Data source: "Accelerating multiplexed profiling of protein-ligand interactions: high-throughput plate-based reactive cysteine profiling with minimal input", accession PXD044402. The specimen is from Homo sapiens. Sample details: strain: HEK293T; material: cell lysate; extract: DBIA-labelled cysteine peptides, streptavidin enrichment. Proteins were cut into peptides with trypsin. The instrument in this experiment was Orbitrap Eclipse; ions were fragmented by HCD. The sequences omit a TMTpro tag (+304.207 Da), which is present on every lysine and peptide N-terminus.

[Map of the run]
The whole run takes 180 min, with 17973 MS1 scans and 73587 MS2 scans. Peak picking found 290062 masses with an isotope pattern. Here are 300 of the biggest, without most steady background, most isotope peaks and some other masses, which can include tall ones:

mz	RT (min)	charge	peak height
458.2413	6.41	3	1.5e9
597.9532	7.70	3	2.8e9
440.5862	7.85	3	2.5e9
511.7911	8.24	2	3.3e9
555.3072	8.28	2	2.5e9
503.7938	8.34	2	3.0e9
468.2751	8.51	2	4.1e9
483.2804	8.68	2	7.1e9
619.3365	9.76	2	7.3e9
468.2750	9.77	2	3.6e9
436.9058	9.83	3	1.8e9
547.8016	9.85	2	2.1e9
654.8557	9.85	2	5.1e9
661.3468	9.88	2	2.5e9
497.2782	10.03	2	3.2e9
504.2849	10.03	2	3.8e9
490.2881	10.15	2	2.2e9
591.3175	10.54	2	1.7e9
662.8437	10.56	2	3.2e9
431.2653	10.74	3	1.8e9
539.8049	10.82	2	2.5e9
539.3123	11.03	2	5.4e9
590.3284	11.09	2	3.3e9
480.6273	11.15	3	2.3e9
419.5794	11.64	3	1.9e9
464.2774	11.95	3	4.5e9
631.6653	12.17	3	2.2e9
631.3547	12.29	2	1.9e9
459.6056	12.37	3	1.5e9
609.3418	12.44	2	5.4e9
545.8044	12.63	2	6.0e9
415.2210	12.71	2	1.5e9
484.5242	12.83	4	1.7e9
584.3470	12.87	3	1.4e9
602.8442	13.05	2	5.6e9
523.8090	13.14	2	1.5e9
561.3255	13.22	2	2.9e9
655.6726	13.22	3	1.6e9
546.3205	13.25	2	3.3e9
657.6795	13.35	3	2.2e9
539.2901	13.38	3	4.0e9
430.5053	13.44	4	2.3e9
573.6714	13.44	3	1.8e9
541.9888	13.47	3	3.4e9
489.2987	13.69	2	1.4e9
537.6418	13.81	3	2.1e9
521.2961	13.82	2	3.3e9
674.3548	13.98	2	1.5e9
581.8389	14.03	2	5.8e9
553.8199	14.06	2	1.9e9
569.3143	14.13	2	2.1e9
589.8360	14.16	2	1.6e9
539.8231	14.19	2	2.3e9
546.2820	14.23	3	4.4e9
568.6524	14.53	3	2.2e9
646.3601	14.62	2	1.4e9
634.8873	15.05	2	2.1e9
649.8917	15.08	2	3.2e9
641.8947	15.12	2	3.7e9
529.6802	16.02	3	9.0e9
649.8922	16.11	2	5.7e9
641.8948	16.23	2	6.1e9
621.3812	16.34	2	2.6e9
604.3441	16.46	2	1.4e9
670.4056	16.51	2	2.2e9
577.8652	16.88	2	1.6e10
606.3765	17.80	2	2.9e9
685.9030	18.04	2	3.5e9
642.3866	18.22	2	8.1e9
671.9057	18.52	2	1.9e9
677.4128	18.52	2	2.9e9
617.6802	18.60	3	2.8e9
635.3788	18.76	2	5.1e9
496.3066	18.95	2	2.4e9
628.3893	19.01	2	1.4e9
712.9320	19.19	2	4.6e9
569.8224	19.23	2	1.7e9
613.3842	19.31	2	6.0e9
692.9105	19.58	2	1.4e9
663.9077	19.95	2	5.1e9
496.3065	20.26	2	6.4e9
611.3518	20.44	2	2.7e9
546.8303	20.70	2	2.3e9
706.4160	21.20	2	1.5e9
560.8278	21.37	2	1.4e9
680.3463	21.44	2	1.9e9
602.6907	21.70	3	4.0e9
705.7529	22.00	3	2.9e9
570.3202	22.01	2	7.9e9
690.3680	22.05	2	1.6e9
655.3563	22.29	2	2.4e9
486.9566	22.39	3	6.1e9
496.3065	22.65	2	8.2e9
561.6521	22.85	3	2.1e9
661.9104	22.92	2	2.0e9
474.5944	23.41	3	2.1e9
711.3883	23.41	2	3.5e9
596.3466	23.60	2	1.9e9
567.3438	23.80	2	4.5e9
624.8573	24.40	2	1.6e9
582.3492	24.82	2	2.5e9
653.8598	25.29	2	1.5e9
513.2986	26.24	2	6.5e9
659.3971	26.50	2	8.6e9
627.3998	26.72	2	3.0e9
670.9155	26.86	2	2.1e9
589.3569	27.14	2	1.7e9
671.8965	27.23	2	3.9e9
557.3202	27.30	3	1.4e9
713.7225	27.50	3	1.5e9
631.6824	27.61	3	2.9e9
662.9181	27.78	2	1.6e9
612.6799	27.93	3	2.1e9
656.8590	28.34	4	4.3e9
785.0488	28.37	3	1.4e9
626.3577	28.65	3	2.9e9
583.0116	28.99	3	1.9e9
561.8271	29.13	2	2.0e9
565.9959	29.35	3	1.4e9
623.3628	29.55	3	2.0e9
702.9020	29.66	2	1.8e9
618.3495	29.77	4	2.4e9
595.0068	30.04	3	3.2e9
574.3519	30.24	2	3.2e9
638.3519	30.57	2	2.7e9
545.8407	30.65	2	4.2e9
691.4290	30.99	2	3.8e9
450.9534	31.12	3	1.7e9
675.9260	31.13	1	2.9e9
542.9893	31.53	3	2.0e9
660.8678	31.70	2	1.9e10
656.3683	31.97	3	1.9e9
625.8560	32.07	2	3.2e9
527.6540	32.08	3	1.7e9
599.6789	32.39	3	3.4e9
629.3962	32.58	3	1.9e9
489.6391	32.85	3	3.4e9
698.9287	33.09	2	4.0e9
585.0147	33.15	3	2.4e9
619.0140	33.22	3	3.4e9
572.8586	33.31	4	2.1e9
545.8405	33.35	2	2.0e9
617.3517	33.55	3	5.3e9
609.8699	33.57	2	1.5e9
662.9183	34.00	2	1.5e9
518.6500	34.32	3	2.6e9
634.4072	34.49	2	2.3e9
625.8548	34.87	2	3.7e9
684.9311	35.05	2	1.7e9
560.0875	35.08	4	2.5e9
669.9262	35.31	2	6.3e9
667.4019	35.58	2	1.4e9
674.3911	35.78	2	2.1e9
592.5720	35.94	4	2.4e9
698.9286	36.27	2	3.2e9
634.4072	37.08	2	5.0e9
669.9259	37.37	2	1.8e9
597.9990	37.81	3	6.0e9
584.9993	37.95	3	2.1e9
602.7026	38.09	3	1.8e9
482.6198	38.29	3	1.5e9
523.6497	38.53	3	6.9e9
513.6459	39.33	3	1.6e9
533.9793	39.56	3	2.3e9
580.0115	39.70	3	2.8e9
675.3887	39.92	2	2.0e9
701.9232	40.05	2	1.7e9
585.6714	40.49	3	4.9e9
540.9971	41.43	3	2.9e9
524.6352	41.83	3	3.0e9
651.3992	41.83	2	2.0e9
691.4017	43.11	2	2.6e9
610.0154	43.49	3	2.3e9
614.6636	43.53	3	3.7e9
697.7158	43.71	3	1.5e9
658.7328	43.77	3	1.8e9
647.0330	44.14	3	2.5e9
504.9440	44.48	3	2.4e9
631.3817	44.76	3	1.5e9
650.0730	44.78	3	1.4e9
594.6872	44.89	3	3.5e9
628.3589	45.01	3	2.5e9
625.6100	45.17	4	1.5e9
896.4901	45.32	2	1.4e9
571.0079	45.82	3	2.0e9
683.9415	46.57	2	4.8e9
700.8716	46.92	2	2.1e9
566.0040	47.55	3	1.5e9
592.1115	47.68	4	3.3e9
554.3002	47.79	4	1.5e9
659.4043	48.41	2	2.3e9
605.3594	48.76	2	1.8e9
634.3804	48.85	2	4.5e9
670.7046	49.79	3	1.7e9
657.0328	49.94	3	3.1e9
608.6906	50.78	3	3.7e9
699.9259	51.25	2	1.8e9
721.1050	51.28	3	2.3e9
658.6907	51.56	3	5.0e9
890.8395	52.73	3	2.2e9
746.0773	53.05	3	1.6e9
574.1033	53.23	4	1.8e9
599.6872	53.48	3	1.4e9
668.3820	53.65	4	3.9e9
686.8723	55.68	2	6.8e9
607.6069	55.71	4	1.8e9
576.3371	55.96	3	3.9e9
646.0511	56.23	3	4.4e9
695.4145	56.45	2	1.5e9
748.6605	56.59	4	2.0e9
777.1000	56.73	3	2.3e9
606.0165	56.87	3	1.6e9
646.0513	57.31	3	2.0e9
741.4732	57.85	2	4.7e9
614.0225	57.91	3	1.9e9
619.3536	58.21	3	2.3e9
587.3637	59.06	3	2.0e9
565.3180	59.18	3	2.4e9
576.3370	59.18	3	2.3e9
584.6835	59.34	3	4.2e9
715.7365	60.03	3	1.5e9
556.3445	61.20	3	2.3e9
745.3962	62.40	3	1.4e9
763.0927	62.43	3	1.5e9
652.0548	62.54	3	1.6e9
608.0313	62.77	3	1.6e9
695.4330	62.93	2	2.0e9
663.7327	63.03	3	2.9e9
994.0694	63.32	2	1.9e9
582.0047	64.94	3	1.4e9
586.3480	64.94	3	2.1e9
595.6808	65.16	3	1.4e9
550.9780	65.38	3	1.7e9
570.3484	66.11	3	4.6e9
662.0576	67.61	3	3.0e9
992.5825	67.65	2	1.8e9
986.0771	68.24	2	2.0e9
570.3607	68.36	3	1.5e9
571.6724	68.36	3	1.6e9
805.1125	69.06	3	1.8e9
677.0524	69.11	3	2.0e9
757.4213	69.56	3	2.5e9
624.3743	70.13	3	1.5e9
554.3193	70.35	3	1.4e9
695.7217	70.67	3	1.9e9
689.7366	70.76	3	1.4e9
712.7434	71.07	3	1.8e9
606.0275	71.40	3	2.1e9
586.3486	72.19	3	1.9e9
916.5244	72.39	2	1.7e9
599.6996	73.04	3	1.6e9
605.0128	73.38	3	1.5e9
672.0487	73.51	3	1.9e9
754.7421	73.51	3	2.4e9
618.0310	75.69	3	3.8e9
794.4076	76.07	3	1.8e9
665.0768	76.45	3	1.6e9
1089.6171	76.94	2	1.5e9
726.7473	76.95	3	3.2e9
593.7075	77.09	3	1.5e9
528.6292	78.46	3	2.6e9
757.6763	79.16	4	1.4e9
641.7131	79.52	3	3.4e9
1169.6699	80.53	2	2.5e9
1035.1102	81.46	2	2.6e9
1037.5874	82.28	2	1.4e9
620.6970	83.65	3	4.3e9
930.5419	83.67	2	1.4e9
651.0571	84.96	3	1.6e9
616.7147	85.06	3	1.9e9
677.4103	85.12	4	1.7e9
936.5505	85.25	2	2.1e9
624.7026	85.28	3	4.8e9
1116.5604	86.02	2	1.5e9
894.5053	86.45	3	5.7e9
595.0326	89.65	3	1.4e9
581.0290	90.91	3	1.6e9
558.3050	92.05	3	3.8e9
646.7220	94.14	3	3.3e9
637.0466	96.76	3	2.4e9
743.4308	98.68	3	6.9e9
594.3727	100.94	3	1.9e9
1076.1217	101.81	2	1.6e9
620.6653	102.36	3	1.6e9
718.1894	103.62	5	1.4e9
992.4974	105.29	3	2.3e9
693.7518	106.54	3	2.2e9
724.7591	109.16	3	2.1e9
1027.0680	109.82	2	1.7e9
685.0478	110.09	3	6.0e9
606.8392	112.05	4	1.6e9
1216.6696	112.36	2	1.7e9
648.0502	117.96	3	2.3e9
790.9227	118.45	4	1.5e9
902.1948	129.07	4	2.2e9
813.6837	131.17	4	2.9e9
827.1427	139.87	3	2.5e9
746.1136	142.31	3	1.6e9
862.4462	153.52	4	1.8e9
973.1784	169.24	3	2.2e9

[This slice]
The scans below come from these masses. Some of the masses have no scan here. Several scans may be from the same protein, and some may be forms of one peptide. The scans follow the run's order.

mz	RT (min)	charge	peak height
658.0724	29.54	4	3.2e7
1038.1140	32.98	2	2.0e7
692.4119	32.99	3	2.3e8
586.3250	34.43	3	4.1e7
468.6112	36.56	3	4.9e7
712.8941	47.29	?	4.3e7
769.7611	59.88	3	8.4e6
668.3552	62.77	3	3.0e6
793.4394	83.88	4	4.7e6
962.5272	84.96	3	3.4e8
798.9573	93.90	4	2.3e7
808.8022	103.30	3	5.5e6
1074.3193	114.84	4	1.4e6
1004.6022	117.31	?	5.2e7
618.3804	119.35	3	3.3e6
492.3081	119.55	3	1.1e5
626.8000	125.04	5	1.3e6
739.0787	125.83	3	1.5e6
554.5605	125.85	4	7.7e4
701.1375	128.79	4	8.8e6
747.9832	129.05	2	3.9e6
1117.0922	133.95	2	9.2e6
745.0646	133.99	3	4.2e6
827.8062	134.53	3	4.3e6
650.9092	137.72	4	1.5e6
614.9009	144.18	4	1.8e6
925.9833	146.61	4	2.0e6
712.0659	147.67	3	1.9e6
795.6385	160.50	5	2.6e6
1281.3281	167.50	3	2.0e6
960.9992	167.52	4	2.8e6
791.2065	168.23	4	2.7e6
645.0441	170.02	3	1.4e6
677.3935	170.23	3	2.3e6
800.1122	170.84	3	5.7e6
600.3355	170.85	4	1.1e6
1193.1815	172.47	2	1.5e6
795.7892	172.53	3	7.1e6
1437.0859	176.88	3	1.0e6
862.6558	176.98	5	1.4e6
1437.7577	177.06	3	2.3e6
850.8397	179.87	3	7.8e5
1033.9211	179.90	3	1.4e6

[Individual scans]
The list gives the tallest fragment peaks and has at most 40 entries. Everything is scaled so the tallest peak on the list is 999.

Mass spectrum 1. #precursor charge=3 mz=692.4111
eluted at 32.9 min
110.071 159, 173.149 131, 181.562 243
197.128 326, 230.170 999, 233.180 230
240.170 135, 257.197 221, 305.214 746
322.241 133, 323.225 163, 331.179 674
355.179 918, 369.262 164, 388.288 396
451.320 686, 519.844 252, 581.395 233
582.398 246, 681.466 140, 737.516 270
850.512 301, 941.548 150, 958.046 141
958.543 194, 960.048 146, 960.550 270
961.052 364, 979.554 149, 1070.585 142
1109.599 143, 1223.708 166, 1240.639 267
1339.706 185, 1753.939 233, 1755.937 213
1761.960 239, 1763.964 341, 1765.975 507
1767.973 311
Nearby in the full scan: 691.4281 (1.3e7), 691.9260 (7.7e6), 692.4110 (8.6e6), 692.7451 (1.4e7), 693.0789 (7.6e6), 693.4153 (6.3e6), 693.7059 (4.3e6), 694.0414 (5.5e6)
Fragment ions:
y_1 +K 451.32
y_5 979.55
b_1 +K 737.52
b_1++ 369.26
immonium H 110.07
whole tag 305.21
Best hit: KVMEHVYEK 0.90
Source protein: WD repeat-containing protein 48 (WDR48, Q8TAF3)

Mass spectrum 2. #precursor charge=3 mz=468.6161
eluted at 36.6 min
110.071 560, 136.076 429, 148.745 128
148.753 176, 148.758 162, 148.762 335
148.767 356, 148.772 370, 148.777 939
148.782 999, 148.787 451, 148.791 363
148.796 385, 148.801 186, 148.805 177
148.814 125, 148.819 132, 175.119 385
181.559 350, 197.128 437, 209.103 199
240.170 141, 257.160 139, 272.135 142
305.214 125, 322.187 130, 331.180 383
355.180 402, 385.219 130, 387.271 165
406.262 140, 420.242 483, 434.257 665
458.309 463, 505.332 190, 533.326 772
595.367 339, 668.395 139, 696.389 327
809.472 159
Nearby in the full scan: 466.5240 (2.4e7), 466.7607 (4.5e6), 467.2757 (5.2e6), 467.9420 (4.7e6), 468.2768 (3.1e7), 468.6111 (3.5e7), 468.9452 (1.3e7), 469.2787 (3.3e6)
Fragment ions:
y_1 +R 175.12
y_3 +IV 387.27
y_4 +A 458.31
y_5 +H 595.37
b_1 +E 434.26
b_2 +V 533.33
b_3 +Y 696.39
b_4 +L 809.47
y_2-NH3 257.16
a_1 406.26
a_2 505.33
a_3 668.40
LHA internal 322.19
immonium H 110.07
immonium Y 136.08
whole tag 305.21
Best hit: EVYLHAIVR 0.99
Source protein: Valine--tRNA ligase (VARS1, P26640)

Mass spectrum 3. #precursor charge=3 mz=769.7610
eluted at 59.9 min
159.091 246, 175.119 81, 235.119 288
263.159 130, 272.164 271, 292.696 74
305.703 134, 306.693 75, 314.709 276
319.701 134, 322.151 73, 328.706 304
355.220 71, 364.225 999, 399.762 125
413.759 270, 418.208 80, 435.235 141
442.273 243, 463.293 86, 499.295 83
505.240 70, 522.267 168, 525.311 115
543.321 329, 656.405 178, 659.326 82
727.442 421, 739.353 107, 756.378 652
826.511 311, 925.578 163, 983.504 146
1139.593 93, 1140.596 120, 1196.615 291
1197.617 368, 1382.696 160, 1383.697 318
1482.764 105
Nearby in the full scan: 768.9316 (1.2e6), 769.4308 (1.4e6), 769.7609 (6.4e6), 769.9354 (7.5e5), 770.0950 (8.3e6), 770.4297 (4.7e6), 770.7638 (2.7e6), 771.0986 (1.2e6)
Fragment ions:
y_1 +R 175.12
y_3 +PY 435.24
y_4 +S 522.27
y_5 +H 659.33
y_6 +P 756.38
y_8 +NI 983.50
y_10 +GV 1139.59
y_11 +G 1196.62
y_12 +W 1382.70
b_1 +H 442.27
b_2 +T 543.32
b_2++ 272.16
b_3 +I 656.41
b_3++ 328.71
b_4 +A 727.44
b_4++ 364.23
b_5 +V 826.51
b_5++ 413.76
b_6 +V 925.58
b_6++ 463.29
y_3-NH3 418.21
y_4-NH3 505.24
y_6-NH3 739.35
b_2-H2O 525.31
b_2-H2O++ 263.16
b_3-H2O++ 319.70
b_4-H2O++ 355.22
PH internal 235.12
PHS internal 322.15
immonium W 159.09
y_10 iso1 1140.60
y_11 iso1 1197.62
Best hit: HTIAVVWGGVNIPHSPYR 0.99
Source protein: Filamin-B (FLNB, O75369)

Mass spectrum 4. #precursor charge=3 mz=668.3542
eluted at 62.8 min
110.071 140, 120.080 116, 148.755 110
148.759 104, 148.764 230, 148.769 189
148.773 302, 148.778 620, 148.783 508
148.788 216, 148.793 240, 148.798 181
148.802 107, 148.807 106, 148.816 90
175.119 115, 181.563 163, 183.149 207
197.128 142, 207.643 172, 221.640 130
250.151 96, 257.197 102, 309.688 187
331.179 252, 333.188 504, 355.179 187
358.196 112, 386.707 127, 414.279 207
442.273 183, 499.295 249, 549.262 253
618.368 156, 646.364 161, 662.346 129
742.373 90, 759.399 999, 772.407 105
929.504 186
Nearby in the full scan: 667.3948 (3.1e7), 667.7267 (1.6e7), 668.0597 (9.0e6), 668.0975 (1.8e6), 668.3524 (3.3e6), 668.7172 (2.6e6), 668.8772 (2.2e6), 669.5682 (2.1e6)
Fragment ions: none
Best hit: unassigned

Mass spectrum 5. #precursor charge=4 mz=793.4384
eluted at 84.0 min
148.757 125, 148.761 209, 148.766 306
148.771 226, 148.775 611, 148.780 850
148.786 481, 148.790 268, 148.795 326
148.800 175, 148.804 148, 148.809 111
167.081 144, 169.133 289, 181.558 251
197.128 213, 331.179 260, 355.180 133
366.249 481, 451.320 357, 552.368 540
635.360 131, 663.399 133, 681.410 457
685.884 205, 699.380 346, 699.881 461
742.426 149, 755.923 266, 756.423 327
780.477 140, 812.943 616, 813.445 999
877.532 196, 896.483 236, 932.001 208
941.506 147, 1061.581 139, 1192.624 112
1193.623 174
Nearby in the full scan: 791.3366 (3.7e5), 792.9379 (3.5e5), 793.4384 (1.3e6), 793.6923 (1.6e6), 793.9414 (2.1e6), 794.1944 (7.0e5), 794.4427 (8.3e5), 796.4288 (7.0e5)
Fragment ions:
y_6 699.38
y_13++ 699.88
y_14++ +L 756.42
y_24+++ 813.45
Best hit: LNEAAAGLNQAATELVQASRGTPQDLAR isolated at M+1 0.25; or QPEAGPGVSLSSPINVQRIRSTSLESR isolated at M+1 0.10; or something else 0.65
The evidence is split between these peptides.
Source protein: Talin-1 (TLN1, Q9Y490), if the peptide is right

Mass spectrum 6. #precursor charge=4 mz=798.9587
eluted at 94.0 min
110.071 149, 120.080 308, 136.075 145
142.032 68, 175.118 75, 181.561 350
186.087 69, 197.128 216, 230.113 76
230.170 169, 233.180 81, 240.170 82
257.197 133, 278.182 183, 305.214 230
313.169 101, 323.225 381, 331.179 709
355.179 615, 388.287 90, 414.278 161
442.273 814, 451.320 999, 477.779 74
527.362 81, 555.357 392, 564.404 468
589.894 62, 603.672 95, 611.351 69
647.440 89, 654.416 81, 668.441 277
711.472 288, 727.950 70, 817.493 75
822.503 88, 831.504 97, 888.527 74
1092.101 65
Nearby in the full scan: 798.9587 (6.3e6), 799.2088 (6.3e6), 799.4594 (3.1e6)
Fragment ions: none
Best hit: unknown

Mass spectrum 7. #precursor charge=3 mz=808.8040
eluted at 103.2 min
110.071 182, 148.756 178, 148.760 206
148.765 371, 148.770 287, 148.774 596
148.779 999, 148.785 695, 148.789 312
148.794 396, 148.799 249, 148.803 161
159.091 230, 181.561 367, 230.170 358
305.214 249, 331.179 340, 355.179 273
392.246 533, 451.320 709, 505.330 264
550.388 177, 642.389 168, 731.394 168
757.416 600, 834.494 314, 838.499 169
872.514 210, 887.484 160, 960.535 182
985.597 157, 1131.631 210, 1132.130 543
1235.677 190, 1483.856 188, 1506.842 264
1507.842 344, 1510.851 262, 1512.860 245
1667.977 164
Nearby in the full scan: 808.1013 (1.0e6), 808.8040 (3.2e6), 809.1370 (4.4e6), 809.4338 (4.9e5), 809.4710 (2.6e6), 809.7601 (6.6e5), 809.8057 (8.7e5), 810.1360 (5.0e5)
Fragment ions:
y_1 +K 451.32
y_2 +V 550.39
b_8++ 757.42
immonium H 110.07
whole tag 305.21
Best hit: QKYGAGYHM(ox)TLVK 0.25; or THVDSPLEAPAGPLGQVK 0.20; or something else 0.55
The evidence is split between these peptides.

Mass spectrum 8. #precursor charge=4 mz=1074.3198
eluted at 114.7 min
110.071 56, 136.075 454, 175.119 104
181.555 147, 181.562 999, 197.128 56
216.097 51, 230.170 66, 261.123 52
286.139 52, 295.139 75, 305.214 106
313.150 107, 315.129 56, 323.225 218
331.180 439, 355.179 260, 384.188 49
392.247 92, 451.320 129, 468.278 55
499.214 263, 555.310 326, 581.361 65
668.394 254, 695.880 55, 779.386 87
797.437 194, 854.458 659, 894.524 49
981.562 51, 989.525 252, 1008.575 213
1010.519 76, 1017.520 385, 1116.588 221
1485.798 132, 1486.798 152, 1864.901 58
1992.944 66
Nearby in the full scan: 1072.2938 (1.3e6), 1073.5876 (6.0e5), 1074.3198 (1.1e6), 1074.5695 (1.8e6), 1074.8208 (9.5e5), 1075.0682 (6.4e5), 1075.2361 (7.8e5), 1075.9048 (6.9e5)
Fragment ions: none
Best hit: no confident match

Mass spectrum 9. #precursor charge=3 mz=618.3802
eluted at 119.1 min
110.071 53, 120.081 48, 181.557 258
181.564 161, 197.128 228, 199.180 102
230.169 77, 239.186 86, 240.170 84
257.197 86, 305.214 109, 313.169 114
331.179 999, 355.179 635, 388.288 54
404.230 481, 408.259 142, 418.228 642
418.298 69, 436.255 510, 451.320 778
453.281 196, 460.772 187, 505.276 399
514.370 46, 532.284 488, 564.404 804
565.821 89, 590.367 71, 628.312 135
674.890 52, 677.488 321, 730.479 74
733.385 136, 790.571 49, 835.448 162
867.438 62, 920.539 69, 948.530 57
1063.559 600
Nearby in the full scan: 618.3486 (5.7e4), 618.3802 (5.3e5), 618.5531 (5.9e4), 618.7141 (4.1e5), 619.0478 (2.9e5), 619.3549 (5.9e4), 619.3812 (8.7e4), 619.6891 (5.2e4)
Fragment ions:
y_1 +K 451.32
y_2 +I 564.40
y_3 +L 677.49
y_4 +I 790.57
b_4 835.45
b_4++ 418.23
b_5 +L 948.53
b_6 +D 1063.56
b_6++ 532.28
a_5 920.54
whole tag 305.21
Best hit: NREMLDILIK 0.75; or something else 0.25
Source protein: Rho GTPase-activating protein 42 (ARHGAP42, A6NI28), if the peptide is right

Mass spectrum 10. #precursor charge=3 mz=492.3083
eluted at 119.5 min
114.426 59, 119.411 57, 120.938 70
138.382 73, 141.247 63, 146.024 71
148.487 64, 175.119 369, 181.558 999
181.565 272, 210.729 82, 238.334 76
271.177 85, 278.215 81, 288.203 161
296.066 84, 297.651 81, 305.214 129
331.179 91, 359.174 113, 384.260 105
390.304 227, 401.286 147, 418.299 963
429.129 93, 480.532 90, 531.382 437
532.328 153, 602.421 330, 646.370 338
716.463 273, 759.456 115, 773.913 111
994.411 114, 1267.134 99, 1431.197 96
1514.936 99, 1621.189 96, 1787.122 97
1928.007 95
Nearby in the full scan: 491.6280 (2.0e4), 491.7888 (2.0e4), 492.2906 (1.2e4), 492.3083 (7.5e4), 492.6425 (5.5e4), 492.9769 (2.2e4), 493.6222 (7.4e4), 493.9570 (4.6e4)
Fragment ions:
y_1 +R 175.12
y_2 +L 288.20
y_3 +L 401.29
y_4 +M 532.33
y_5 +N 646.37
y_6 +L 759.46
b_1 +L 418.30
b_2 +I 531.38
b_3 +A 602.42
b_4 +N 716.46
y_2-NH3 271.18
y_3-NH3 384.26
a_1 390.30
LNM internal 359.17
whole tag 305.21
Best hit: LIANLNMLLR 0.99
Source protein: Symplekin (SYMPK, Q92797)

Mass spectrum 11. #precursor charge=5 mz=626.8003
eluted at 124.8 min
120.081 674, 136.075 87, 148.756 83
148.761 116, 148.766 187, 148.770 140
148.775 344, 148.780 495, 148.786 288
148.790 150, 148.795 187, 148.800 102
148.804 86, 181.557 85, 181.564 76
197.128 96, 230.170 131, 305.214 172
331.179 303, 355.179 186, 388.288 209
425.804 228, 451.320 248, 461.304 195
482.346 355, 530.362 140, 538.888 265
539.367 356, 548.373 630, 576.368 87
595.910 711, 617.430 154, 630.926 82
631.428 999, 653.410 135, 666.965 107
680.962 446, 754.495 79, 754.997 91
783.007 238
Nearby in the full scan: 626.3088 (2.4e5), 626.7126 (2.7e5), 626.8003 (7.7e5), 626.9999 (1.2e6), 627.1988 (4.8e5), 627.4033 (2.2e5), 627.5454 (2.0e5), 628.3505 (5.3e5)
Fragment ions:
y_1 +K 451.32
y_2 +P 548.37
y_4++ +PK 539.37
y_6++ +NN 653.41
b_2++ +KI 425.80
b_3++ +I 482.35
b_4++ +L 538.89
b_5++ +N 595.91
b_6++ +A 631.43
b_7++ +V 680.96
b_8++ +F 754.50
b_9++ +G 783.01
y_2-H2O 530.36
immonium F 120.08
whole tag 305.21
b_8++ iso1 755.00
Best hit: KIILNAVFGFINNPKPK 0.99
Source protein: Torsin-1A (TOR1A, O14656)

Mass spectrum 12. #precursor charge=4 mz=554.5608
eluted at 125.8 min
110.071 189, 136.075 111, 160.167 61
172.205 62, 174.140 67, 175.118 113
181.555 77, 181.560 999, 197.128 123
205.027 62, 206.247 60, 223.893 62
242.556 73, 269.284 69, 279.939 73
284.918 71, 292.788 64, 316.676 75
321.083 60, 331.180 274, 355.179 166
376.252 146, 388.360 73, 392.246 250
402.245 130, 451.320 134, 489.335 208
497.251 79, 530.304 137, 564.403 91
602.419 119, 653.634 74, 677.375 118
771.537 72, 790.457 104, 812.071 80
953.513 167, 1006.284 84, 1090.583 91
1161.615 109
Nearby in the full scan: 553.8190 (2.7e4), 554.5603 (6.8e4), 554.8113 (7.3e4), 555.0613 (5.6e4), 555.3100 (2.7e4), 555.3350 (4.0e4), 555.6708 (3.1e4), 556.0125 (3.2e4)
Fragment ions:
y_1 +R 175.12
y_4 +GGL 402.25
y_5 +Q 530.30
y_6 +F 677.38
y_7 +L 790.46
y_8 +Y 953.51
y_9 +H 1090.58
y_10 +A 1161.62
b_1 +S 392.25
immonium H 110.07
immonium Y 136.08
Best hit: SYVSSLLAHYLFQGGLR 0.99
Source protein: Torsin-2A (TOR2A, Q5JU69)

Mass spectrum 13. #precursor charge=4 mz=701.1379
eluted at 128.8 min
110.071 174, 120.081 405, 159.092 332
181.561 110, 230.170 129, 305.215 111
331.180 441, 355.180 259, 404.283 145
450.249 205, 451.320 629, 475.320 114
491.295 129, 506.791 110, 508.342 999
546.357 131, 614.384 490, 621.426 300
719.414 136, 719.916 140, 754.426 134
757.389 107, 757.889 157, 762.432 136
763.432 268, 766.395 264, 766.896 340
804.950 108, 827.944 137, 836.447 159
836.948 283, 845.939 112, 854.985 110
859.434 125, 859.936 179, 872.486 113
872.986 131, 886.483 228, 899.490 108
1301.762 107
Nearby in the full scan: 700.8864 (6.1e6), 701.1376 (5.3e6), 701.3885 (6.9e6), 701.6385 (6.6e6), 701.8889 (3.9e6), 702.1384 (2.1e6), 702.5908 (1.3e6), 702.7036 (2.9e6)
Fragment ions:
y_1 +K 451.32
y_2 +Y 614.38
b_4 762.43
b_5 +H 899.49
b_5++ 450.25
b_6++ +I 506.79
b_11++ 766.40
b_12++ +W 859.43
y_12-H2O++ 886.48
b_11-NH3++ 757.89
immonium H 110.07
immonium F 120.08
immonium W 159.09
whole tag 305.22
b_11++ iso1 766.90
b_12++ iso1 859.94
Best hit: LNETHIFNGSNWIMLIYK 0.90
Source protein: Cation-dependent mannose-6-phosphate receptor (M6PR, P20645)

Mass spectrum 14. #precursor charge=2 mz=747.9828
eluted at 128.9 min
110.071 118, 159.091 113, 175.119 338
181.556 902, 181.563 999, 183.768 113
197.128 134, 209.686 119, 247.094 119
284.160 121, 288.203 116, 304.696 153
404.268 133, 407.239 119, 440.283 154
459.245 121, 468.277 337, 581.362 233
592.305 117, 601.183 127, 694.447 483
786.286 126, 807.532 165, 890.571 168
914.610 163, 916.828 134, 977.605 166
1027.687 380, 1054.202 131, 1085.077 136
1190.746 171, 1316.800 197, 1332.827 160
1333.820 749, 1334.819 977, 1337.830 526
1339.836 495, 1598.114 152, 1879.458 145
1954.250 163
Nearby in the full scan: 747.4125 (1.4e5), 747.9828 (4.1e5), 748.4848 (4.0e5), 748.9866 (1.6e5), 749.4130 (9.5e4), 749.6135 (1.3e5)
Fragment ions:
y_1 +R 175.12
y_2 +L 288.20
y_8 914.61
y_9 +L 1027.69
b_1 +Y 468.28
b_2 +L 581.36
b_3 +L 694.45
b_4 +L 807.53
b_5-H2O 890.57
b_6-H2O 977.61
a_1 440.28
Best hit: YLLLTSIVLR 0.99
Source protein: Transmembrane protein 168 (TMEM168, Q9H0V1)

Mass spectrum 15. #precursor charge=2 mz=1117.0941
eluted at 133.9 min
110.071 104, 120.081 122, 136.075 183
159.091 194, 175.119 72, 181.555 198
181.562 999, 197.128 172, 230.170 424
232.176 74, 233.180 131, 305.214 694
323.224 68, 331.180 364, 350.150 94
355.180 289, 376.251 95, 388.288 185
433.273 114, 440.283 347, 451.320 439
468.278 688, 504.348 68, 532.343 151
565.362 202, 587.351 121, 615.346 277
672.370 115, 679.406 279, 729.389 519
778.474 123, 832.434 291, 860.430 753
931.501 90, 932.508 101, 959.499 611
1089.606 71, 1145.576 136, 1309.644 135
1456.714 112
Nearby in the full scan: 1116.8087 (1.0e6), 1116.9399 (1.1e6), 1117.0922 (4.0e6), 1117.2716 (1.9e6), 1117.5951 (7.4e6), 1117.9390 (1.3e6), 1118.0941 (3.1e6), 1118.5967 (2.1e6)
Fragment ions:
y_1 +K 451.32
y_2 +N 565.36
y_3 +N 679.41
y_4 +V 778.47
b_1 +Y 468.28
b_2 +F 615.35
b_3 +G 672.37
b_4 +G 729.39
b_5 +M 860.43
b_6 +V 959.50
b_7 +W 1145.58
a_1 440.28
a_2 587.35
a_5 832.43
a_6 931.50
WY internal 350.15
immonium F 120.08
immonium Y 136.08
immonium W 159.09
whole tag 305.21
a_6 iso1 932.51
Best hit: YFGGMVWYFVNNK 0.99
Source protein: Small ribosomal subunit protein mS22 (MRPS22, P82650)

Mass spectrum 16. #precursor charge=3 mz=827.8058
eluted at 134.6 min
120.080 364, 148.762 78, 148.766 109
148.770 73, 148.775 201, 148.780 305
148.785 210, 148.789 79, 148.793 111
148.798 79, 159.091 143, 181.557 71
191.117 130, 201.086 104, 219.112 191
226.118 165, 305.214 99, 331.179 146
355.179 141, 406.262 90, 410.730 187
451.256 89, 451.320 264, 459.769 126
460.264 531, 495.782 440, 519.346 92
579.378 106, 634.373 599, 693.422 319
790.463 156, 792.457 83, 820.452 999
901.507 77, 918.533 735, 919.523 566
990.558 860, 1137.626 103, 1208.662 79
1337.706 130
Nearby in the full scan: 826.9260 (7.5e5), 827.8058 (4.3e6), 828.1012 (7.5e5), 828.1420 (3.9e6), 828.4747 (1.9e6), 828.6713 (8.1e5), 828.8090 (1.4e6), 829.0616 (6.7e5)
Fragment ions:
y_1 +K 451.32
y_2 +Q 579.38
y_3 +N 693.42
y_5 +PQ 918.53
y_5++ 459.77
b_1 +T 406.26
b_2 +I 519.35
b_3 +D 634.37
b_4 +W 820.45
b_5 +V 919.52
b_6 +A 990.56
b_7 +F 1137.63
b_8 +A 1208.66
b_9 +E 1337.71
y_5-NH3++ 451.26
b_5-H2O 901.51
a_4 792.46
AF-CO internal 191.12
AE internal 201.09
AF internal 219.11
PQ internal 226.12
immonium F 120.08
immonium W 159.09
whole tag 305.21
Best hit: TIDWVAFAEIIPQNQK 0.99
Source protein: ATP synthase peripheral stalk subunit d, mitochondrial (ATP5PD, O75947)

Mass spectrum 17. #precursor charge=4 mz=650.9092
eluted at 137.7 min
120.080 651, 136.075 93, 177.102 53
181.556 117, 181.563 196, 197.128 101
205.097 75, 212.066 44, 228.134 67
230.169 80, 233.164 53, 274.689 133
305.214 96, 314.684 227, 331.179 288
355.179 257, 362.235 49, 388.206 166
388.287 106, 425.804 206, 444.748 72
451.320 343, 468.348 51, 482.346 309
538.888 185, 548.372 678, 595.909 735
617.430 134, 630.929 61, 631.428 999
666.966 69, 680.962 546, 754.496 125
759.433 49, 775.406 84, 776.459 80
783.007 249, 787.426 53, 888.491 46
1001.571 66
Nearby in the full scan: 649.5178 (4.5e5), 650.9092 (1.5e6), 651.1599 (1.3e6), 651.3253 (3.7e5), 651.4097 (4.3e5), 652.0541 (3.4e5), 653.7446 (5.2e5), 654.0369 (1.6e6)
Against scan 11, the neutral mass is about 529.36 Da lighter. The peaks in common include scan 11's b_4++, b_5++, b_6++, b_7++, b_8++, b_9++, y_1 and y_2. Shifted by that mass, divided by the ion's charge: that scan's y_4++ to 274.69 (y_2++ here).
Fragment ions:
y_1 +K 451.32
y_2 +P 548.37
y_2++ 274.69
y_4 +NN 776.46
b_2++ +KI 425.80
b_3++ +I 482.35
b_4++ +L 538.89
b_5++ +N 595.91
b_6++ +A 631.43
b_7++ +V 680.96
b_8++ +F 754.50
b_9++ +G 783.01
y_4-NH3 759.43
FG-CO internal 177.10
FG internal 205.10
LN internal 228.13
immonium F 120.08
whole tag 305.21
Best hit: KIILNAVFGFINNPK 0.99
Source protein: Torsin-1A (TOR1A, O14656)

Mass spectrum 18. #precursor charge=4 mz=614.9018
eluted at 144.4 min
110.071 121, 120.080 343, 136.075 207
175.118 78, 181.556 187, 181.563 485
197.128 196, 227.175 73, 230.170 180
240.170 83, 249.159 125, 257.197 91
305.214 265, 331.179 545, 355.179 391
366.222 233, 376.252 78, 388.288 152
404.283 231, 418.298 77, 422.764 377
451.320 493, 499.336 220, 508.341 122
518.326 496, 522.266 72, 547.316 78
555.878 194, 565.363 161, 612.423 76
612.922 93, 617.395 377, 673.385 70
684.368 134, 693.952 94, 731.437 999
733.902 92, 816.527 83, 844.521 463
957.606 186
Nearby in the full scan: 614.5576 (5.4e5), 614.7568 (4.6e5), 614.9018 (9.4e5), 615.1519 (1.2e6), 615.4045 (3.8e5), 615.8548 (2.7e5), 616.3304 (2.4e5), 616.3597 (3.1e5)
Fragment ions:
y_1 +K 451.32
y_3++ +NK 499.34
y_4++ +L 555.88
y_5++ +L 612.42
y_6++ +Y 693.95
b_1 +V 404.28
b_2 +N 518.33
b_3 +V 617.40
b_4 +N 731.44
b_5 +L 844.52
b_6 +L 957.61
a_5 816.53
LL internal 227.18
immonium Y 136.08
whole tag 305.21
y_5++ iso1 612.92
Best hit: VNVNLLIYLLNKK 0.98
Source protein: Ras GTPase-activating-like protein IQGAP2 (IQGAP2, Q13576)

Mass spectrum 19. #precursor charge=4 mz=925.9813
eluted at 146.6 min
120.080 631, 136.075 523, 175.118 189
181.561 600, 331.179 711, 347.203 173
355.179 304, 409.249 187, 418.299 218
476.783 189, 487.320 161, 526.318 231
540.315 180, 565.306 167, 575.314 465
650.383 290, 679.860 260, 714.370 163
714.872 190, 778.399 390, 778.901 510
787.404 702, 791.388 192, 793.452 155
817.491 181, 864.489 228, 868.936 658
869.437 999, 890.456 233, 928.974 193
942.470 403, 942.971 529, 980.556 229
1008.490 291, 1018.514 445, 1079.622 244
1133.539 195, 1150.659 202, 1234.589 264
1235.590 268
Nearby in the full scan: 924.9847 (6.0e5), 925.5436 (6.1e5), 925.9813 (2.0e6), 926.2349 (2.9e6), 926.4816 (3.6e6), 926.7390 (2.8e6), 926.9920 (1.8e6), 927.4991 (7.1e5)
Fragment ions:
y_1 +R 175.12
y_3 +AT 347.20
y_5 +VE 575.31
y_7 +TD 791.39
y_8 +V 890.46
y_10 +GA 1018.51
y_11 +D 1133.54
y_12 +T 1234.59
b_5 793.45
b_6 +A 864.49
b_8++ +HQ 565.31
b_11++ +GTA 679.86
b_13++ +SQ 787.40
b_14++ +Y 868.94
b_15++ +F 942.47
b_12-H2O++ 714.37
b_13-H2O++ 778.40
immonium F 120.08
immonium Y 136.08
b_12-H2O++ iso1 714.87
b_13-H2O++ iso1 778.90
b_14++ iso1 869.44
b_15++ iso1 942.97
y_12 iso1 1235.59
Best hit: FAAQAAHQGTASQYFMLLLLTDGAVTDVEATR 0.90
Source protein: Copine-1 (CPNE1, Q99829)

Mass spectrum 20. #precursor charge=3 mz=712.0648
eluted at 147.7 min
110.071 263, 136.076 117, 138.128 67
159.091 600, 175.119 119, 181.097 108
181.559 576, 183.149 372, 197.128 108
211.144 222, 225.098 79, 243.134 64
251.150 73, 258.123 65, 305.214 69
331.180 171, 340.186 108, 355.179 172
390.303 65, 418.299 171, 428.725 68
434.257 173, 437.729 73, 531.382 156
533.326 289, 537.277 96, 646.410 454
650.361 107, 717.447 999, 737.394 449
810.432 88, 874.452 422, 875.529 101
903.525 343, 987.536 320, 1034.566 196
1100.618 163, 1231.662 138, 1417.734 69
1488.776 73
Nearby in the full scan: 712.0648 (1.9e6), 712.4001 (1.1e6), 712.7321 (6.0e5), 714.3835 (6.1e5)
Fragment ions:
y_1 +R 175.12
y_4 +YQA 537.28
y_5 +L 650.36
y_6 +S 737.39
y_7 +H 874.45
y_7++ 437.73
y_8 +L 987.54
y_9 +I 1100.62
y_10 +M 1231.66
y_11 +W 1417.73
y_12 +A 1488.78
b_1 +E 434.26
b_2 +V 533.33
b_3 +L 646.41
b_4 +A 717.45
b_5 +W 903.53
b_6 +M 1034.57
y_7-H2O++ 428.73
a_5 875.53
HS internal 225.10
LH internal 251.15
AW internal 258.12
immonium H 110.07
immonium Y 136.08
immonium W 159.09
whole tag 305.21
Best hit: EVLAWMILHSLYQAR 0.99
Source protein: Focadhesin (FOCAD, Q5VW36)

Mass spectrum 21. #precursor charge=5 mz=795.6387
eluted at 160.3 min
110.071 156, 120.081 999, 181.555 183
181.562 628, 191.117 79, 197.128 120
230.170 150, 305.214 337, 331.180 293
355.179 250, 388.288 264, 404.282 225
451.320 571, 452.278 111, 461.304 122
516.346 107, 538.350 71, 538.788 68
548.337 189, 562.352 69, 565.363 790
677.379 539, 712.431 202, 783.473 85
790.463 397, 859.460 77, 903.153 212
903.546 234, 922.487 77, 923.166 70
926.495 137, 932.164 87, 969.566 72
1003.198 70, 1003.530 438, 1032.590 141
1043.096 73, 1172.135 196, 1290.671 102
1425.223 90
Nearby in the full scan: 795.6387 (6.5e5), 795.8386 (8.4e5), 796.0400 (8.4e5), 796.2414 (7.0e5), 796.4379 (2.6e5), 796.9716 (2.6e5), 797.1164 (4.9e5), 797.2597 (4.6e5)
Fragment ions:
y_1 +K 451.32
y_2 +N 565.36
y_3 +F 712.43
y_4 +A 783.47
b_1 +V 404.28
b_2 +G 461.30
b_3 +T 562.35
b_4 +D 677.38
b_5 +L 790.46
b_6 +L 903.55
b_7 +E 1032.59
b_9 +EE 1290.67
b_21+++ 1003.20
y_2-NH3 548.34
immonium H 110.07
immonium F 120.08
whole tag 305.21
Best hit: VGTDLLEEEITKFEEHVQSVDIAAFNK 0.99
Source protein: Elongation factor 1-delta (EEF1D, P29692)

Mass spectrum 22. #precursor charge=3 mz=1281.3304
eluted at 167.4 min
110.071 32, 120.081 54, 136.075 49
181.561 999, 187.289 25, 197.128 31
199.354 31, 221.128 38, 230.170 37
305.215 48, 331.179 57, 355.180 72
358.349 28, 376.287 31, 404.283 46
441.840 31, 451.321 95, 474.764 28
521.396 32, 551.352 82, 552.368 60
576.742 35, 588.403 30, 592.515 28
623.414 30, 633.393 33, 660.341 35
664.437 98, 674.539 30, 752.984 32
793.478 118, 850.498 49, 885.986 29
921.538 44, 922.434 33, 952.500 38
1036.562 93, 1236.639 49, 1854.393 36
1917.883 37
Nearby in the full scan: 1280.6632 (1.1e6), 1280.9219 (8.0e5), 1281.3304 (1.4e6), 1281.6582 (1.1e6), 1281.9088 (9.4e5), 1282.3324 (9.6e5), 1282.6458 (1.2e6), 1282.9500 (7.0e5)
Fragment ions:
y_1 +K 451.32
y_2 +T 552.37
b_1 +V 404.28
b_2 +F 551.35
b_3 +I 664.44
b_4 +E 793.48
b_5 +G 850.50
b_6 +A 921.54
b_7 +D 1036.56
b_9 +AE 1236.64
a_1 376.29
immonium F 120.08
whole tag 305.22
Best hit: VFIEGADAETFSEGEMVTFINWGNLNITK isolated at M+1 0.85; or something else 0.15
Source protein: Bifunctional glutamate/proline--tRNA ligase (EPRS1, P07814)

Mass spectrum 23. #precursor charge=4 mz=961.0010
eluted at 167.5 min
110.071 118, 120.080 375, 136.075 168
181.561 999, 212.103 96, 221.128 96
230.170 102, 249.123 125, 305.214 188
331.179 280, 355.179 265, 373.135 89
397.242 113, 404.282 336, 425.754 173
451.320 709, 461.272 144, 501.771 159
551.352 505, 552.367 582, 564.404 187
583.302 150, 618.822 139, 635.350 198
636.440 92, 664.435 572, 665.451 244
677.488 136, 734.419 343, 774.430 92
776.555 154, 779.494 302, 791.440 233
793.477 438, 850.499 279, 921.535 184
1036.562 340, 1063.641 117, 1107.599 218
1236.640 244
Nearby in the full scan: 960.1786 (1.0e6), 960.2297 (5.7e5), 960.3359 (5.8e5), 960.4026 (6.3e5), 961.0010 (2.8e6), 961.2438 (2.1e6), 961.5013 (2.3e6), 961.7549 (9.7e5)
Fragment ions:
y_1 +K 451.32
y_2 +T 552.37
y_3 +I 665.45
y_4 +N 779.49
y_7 +GNL 1063.64
b_1 +V 404.28
b_2 +F 551.35
b_3 +I 664.44
b_4 +E 793.48
b_5 +G 850.50
b_6 +A 921.54
b_7 +D 1036.56
b_8 +A 1107.60
b_9 +E 1236.64
a_3 636.44
TF-CO internal 221.13
TF internal 249.12
EGAD internal 373.14
VTFI internal 461.27
immonium F 120.08
whole tag 305.21
Best hit: VFIEGADAETFSEGEMVTFINWGNLNITK 0.99
Source protein: Bifunctional glutamate/proline--tRNA ligase (EPRS1, P07814)

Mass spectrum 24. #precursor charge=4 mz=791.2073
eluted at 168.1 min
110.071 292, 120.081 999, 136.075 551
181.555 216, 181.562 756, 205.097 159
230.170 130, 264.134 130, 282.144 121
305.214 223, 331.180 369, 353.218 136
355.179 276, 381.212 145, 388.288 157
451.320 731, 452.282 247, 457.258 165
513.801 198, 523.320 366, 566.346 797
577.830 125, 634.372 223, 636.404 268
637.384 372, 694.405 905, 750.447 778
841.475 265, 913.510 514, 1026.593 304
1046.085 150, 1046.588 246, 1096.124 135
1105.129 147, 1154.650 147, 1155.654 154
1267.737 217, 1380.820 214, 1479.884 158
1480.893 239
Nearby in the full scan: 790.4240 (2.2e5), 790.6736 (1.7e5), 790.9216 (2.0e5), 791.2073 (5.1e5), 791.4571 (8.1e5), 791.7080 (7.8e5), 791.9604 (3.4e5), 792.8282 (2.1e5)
Fragment ions:
y_1 +K 451.32
y_2 +D 566.35
y_3 +A 637.38
y_4 +G 694.41
y_5 +F 841.48
b_1 +F 452.28
b_2 +A 523.32
b_3 +L 636.40
b_4 +N 750.45
b_5 +Y 913.51
b_6 +L 1026.59
b_7 +Q 1154.65
b_8 +L 1267.74
b_9 +L 1380.82
b_10 +V 1479.88
b_16-H2O++ 1046.09
b_16-NH3++ 1046.59
b_17-NH3++ 1096.12
FG internal 205.10
PPS-H2O internal 264.13
PPS internal 282.14
PPSV internal 381.21
immonium H 110.07
immonium F 120.08
immonium Y 136.08
whole tag 305.21
b_7 iso1 1155.65
b_10 iso1 1480.89
Best hit: FALNYLQLLVHPNPPSVLFGADK 0.99
Source protein: Symplekin (SYMPK, Q92797)

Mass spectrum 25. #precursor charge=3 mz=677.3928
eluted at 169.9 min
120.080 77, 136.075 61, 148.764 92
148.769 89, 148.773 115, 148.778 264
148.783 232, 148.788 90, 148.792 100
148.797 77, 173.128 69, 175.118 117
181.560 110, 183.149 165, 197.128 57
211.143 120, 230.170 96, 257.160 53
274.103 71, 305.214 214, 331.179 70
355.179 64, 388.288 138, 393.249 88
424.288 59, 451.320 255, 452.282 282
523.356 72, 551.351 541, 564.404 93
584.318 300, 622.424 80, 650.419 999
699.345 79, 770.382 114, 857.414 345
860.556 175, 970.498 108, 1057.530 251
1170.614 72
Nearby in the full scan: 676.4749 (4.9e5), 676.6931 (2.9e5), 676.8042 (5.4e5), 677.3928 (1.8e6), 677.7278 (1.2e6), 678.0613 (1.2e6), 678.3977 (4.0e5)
Fragment ions:
y_1 +R 175.12
y_4 +FYV 584.32
y_5 +D 699.35
y_6 +A 770.38
y_7 +S 857.41
y_8 +I 970.50
y_9 +S 1057.53
y_10 +L 1170.61
b_1 +F 452.28
b_2 +V 551.35
b_3 +V 650.42
b_5 +PL 860.56
y_2-NH3 257.16
a_1 424.29
a_2 523.36
a_3 622.42
PL-CO internal 183.15
VP internal 197.13
PL internal 211.14
SAD internal 274.10
immonium F 120.08
immonium Y 136.08
whole tag 305.21
Best hit: FVVPLLSISADFYVR 0.99
Source protein: tRNA (guanine(26)-N(2))-dimethyltransferase (TRMT1, Q9NXH9)

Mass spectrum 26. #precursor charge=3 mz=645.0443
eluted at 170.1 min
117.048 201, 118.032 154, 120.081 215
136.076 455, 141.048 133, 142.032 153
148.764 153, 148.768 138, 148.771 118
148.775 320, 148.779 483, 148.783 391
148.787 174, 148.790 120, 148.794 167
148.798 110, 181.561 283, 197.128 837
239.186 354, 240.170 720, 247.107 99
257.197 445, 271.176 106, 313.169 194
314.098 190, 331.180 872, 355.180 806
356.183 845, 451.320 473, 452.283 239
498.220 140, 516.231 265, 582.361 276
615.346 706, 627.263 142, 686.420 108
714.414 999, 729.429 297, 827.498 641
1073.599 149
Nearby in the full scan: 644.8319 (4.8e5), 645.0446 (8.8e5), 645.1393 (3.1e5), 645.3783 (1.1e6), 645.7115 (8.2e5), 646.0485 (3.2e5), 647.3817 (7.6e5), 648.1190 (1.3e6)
Fragment ions:
y_1 +K 451.32
y_2 +M 582.36
y_3 +F 729.43
b_1 +F 452.28
b_2 +Y 615.35
b_3 +V 714.41
b_4 +L 827.50
b_6-H2O 1073.60
a_3 686.42
immonium F 120.08
immonium Y 136.08
Best hit: FYVLYTIFMK 0.99
Source protein: LETM1 domain-containing protein 1 (LETMD1, Q6P1Q0)

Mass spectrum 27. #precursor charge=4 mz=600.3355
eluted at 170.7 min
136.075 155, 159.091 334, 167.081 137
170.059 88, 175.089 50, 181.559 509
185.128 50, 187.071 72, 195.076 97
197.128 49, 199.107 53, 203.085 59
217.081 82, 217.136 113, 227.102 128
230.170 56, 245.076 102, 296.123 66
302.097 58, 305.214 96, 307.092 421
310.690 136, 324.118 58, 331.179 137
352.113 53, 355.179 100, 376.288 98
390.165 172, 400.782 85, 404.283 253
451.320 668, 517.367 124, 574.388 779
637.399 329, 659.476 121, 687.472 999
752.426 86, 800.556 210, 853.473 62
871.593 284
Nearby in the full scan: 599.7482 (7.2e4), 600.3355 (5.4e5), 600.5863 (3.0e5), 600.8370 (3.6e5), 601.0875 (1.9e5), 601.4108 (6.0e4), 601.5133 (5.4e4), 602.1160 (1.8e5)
Fragment ions:
y_1 +K 451.32
y_2 +W 637.40
y_3 +D 752.43
y_4 +T 853.47
b_1 +V 404.28
b_2 +L 517.37
b_3 +G 574.39
b_4 +I 687.47
b_5 +L 800.56
b_6 +A 871.59
y_2-NH3++ 310.69
a_1 376.29
a_4 659.48
AM-CO internal 175.09
LA internal 185.13
EG internal 187.07
AM internal 203.09
TD internal 217.08
DE internal 245.08
DEG internal 302.10
immonium W 159.09
whole tag 305.21
Best hit: VLGILAMIDEGETDWK 0.99
Source protein: Inorganic pyrophosphatase (PPA1, Q15181)

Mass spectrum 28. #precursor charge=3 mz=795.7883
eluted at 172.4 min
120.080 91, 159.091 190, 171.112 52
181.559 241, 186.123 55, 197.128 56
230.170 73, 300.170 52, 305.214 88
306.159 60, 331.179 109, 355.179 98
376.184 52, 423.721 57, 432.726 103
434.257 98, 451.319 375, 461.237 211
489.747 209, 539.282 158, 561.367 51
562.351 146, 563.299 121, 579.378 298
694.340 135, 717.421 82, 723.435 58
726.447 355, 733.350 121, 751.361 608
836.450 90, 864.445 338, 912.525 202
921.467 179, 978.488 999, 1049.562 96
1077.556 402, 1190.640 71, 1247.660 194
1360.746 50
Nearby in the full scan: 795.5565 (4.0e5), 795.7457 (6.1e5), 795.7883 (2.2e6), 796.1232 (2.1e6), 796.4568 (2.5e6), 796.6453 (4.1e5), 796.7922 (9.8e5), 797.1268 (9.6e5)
Fragment ions:
y_1 +K 451.32
y_2 +Q 579.38
y_3 +F 726.45
y_4 +W 912.53
b_1 +E 434.26
b_2 +E 563.30
b_3 +M 694.34
b_4 +G 751.36
b_5 +I 864.45
b_6 +G 921.47
b_7 +G 978.49
b_8 +V 1077.56
b_9 +L 1190.64
b_10 +G 1247.66
b_11 +L 1360.75
y_2-H2O 561.37
y_2-NH3 562.35
b_4-H2O 733.35
a_5 836.45
a_8 1049.56
GI internal 171.11
LW internal 300.17
immonium F 120.08
immonium W 159.09
whole tag 305.21
Best hit: EEMGIGGVLGLLWFQK 0.99
Source protein: ATP-citrate synthase (ACLY, P53396)

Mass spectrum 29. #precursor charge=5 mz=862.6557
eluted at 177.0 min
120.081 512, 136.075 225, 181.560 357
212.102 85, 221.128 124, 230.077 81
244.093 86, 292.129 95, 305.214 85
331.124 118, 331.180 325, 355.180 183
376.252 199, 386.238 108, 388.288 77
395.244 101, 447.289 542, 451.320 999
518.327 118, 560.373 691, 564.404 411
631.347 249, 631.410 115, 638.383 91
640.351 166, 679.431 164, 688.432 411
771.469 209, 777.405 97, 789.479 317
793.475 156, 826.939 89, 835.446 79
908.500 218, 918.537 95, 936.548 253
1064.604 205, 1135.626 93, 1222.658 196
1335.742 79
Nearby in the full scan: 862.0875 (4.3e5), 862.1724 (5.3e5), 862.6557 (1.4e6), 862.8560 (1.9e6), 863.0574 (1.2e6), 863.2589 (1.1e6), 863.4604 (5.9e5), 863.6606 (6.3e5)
Fragment ions:
y_1 +K 451.32
y_2 +I 564.40
y_3 +D 679.43
y_4 +N 793.48
y_5 +D 908.50
y_8 +GGI 1135.63
y_9 +S 1222.66
y_10 +I 1335.74
b_1 +A 376.25
b_2 +A 447.29
b_3 +I 560.37
b_4 +Q 688.43
b_5 +T 789.48
b_6 +F 936.55
b_7 +Q 1064.60
b_5-H2O 771.47
b_6-H2O 918.54
ND internal 230.08
DQ internal 244.09
YQ internal 292.13
NDT internal 331.12
immonium F 120.08
immonium Y 136.08
whole tag 305.21
Best hit: AAIQTFQNTYQVLAVTFNDTSDQIISGGIDNDIK 0.90
Source protein: U5 small nuclear ribonucleoprotein 40 kDa protein (SNRNP40, Q96DI7)

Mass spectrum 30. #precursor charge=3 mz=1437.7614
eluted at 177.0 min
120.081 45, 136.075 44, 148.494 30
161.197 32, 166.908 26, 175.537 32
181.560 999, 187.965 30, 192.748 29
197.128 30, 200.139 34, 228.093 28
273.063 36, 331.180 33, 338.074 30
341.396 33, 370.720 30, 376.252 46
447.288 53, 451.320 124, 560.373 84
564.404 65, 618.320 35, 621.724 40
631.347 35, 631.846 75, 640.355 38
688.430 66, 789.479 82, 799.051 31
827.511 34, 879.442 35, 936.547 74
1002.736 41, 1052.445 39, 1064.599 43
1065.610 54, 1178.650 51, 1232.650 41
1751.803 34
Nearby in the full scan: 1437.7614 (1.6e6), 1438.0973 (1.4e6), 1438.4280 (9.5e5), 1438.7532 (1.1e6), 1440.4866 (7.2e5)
Fragment ions:
y_1 +K 451.32
y_2 +I 564.40
b_1 +A 376.25
b_2 +A 447.29
b_3 +I 560.37
b_4 +Q 688.43
b_5 +T 789.48
b_6 +F 936.55
b_7 +Q 1064.60
b_8 +N 1178.65
immonium F 120.08
immonium Y 136.08
b_7 iso1 1065.61
Best hit: AAIQTFQNTYQVLAVTFNDTSDQIISGGIDNDIK isolated at M+2 0.85; or something else 0.15
Source protein: U5 small nuclear ribonucleoprotein 40 kDa protein (SNRNP40, Q96DI7)

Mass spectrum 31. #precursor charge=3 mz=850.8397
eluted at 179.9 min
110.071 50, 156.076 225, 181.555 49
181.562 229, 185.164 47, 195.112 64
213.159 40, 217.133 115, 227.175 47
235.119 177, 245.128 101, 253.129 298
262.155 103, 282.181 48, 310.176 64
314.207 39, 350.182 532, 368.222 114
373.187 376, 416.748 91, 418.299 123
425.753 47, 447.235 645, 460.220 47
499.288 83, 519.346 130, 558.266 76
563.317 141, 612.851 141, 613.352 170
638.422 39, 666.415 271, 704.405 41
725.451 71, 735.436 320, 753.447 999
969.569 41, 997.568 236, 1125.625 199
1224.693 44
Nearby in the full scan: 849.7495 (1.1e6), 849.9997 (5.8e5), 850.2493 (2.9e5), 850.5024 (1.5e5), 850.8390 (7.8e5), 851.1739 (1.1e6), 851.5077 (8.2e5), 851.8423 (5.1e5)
Fragment ions:
y_1 +H 156.08
y_2 +P 253.13
y_3 +P 350.18
y_4 +P 447.24
b_1 +L 418.30
b_2 +T 519.35
b_3 +F 666.42
b_4 +S 753.45
b_6 +PF 997.57
b_7 +Q 1125.63
b_8 +V 1224.69
y_2-H2O 235.12
y_5-NH3 558.27
b_4-H2O 735.44
a_3 638.42
a_4 725.45
a_6 969.57
VL-CO internal 185.16
PP internal 195.11
VL internal 213.16
PF-CO internal 217.13
LL internal 227.18
PF internal 245.13
LSL internal 314.21
PFQ internal 373.19
SPFQ internal 460.22
immonium H 110.07
Best hit: LTFSPFQVLSLLLVLQPPPH 0.99
Source protein: Alpha-mannosidase 2C1 (MAN2C1, Q9NTJ4)

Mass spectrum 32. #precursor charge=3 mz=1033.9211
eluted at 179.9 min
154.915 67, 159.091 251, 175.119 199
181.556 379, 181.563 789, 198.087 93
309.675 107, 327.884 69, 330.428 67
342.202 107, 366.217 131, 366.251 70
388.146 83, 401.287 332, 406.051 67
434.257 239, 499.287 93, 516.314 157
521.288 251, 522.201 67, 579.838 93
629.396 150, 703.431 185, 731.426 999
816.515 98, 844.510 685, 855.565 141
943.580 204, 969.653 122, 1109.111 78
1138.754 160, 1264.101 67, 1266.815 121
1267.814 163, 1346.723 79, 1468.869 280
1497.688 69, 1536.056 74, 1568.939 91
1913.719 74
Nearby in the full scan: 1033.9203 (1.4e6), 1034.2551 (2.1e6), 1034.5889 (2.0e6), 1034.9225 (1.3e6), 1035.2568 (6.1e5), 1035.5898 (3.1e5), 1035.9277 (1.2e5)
Fragment ions:
y_1 +R 175.12
y_3 +LI 401.29
y_4 +D 516.31
y_5 +I 629.40
y_7 +LL 855.57
y_10 +GLL 1138.75
y_11 +Q 1266.82
y_13 +SD 1468.87
b_1 +E 434.26
b_2 +S 521.29
b_4 +PL 731.43
b_5 +I 844.51
b_6 +V 943.58
b_10 1346.72
y_4-NH3 499.29
a_4 703.43
a_5 816.52
LID internal 342.20
SDQG internal 388.15
immonium W 159.09
y_11 iso1 1267.81
Best hit: ESPLIVNTMGWVSDQGLLLLIDLIR 0.99
Source protein: Polynucleotide 5'-hydroxyl-kinase NOL9 (NOL9, Q5SY16)

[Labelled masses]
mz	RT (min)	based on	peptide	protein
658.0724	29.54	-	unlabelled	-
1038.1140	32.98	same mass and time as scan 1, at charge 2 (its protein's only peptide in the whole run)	KVMEHVYEK	WDR48 (rests on one peptide)
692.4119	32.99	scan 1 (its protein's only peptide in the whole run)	KVMEHVYEK	WDR48 (rests on one peptide)
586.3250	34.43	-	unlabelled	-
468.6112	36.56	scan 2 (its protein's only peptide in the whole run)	EVYLHAIVR	VARS1 (rests on one peptide)
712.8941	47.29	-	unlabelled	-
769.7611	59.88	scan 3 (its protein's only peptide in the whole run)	HTIAVVWGGVNIPHSPYR	FLNB (rests on one peptide)
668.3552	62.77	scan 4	unlabelled	-
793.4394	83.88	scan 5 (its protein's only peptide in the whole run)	LNEAAAGLNQAATELVQASRGTPQDLAR isolated at M+1 (only a guess)	TLN1, if the peptide is right (rests on one peptide)
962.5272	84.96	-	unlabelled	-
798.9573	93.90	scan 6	unlabelled	-
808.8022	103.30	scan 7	QKYGAGYHM(ox)TLVK (only a guess)	-
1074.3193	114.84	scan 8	unlabelled	-
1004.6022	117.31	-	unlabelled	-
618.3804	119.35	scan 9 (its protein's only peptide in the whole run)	NREMLDILIK (uncertain)	ARHGAP42, if the peptide is right (rests on one peptide)
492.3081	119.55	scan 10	LIANLNMLLR	SYMPK
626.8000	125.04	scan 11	KIILNAVFGFINNPKPK	TOR1A
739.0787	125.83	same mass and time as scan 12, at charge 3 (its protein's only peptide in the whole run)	SYVSSLLAHYLFQGGLR	TOR2A (rests on one peptide)
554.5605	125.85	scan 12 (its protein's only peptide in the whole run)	SYVSSLLAHYLFQGGLR	TOR2A (rests on one peptide)
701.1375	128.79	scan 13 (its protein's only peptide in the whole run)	LNETHIFNGSNWIMLIYK	M6PR (rests on one peptide)
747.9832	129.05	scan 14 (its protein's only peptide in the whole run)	YLLLTSIVLR	TMEM168 (rests on one peptide)
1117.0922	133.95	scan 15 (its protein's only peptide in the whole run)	YFGGMVWYFVNNK	MRPS22 (rests on one peptide)
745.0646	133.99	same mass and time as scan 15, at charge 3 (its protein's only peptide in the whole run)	YFGGMVWYFVNNK	MRPS22 (rests on one peptide)
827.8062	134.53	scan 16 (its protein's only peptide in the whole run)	TIDWVAFAEIIPQNQK	ATP5PD (rests on one peptide)
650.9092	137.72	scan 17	KIILNAVFGFINNPK	TOR1A
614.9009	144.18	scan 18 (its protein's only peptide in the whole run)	VNVNLLIYLLNKK	IQGAP2 (rests on one peptide)
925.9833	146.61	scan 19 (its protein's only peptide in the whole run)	FAAQAAHQGTASQYFMLLLLTDGAVTDVEATR	CPNE1 (rests on one peptide)
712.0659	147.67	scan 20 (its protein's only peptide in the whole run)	EVLAWMILHSLYQAR	FOCAD (rests on one peptide)
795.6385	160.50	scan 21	VGTDLLEEEITKFEEHVQSVDIAAFNK	EEF1D
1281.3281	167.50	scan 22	VFIEGADAETFSEGEMVTFINWGNLNITK isolated at M+1	EPRS1
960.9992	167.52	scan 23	VFIEGADAETFSEGEMVTFINWGNLNITK	EPRS1
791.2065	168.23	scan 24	FALNYLQLLVHPNPPSVLFGADK	SYMPK
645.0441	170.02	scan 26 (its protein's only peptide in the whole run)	FYVLYTIFMK	LETMD1 (rests on one peptide)
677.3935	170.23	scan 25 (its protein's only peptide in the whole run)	FVVPLLSISADFYVR	TRMT1 (rests on one peptide)
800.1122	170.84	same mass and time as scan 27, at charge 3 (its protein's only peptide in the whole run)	VLGILAMIDEGETDWK	PPA1 (rests on one peptide)
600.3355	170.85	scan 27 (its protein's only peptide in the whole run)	VLGILAMIDEGETDWK	PPA1 (rests on one peptide)
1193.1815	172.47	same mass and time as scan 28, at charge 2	EEMGIGGVLGLLWFQK	ACLY
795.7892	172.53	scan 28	EEMGIGGVLGLLWFQK	ACLY
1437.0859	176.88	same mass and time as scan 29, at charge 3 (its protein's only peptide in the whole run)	AAIQTFQNTYQVLAVTFNDTSDQIISGGIDNDIK	SNRNP40 (rests on one peptide)
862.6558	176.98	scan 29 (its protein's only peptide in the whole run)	AAIQTFQNTYQVLAVTFNDTSDQIISGGIDNDIK	SNRNP40 (rests on one peptide)
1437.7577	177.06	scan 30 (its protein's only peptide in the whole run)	AAIQTFQNTYQVLAVTFNDTSDQIISGGIDNDIK isolated at M+2	SNRNP40 (rests on one peptide)
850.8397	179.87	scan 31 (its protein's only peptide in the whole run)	LTFSPFQVLSLLLVLQPPPH	MAN2C1 (rests on one peptide)
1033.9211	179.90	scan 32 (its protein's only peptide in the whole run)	ESPLIVNTMGWVSDQGLLLLIDLIR	NOL9 (rests on one peptide)

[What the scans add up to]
- Scans 10 and 24: 2 peptides of Symplekin (SYMPK, Q92797). These scans cover residues 110-119 and 752-774 of its 1274 residues.
- Scans 11 and 17: 2 peptides of Torsin-1A (TOR1A, O14656). These scans cover residues 77-93 of its 332 residues.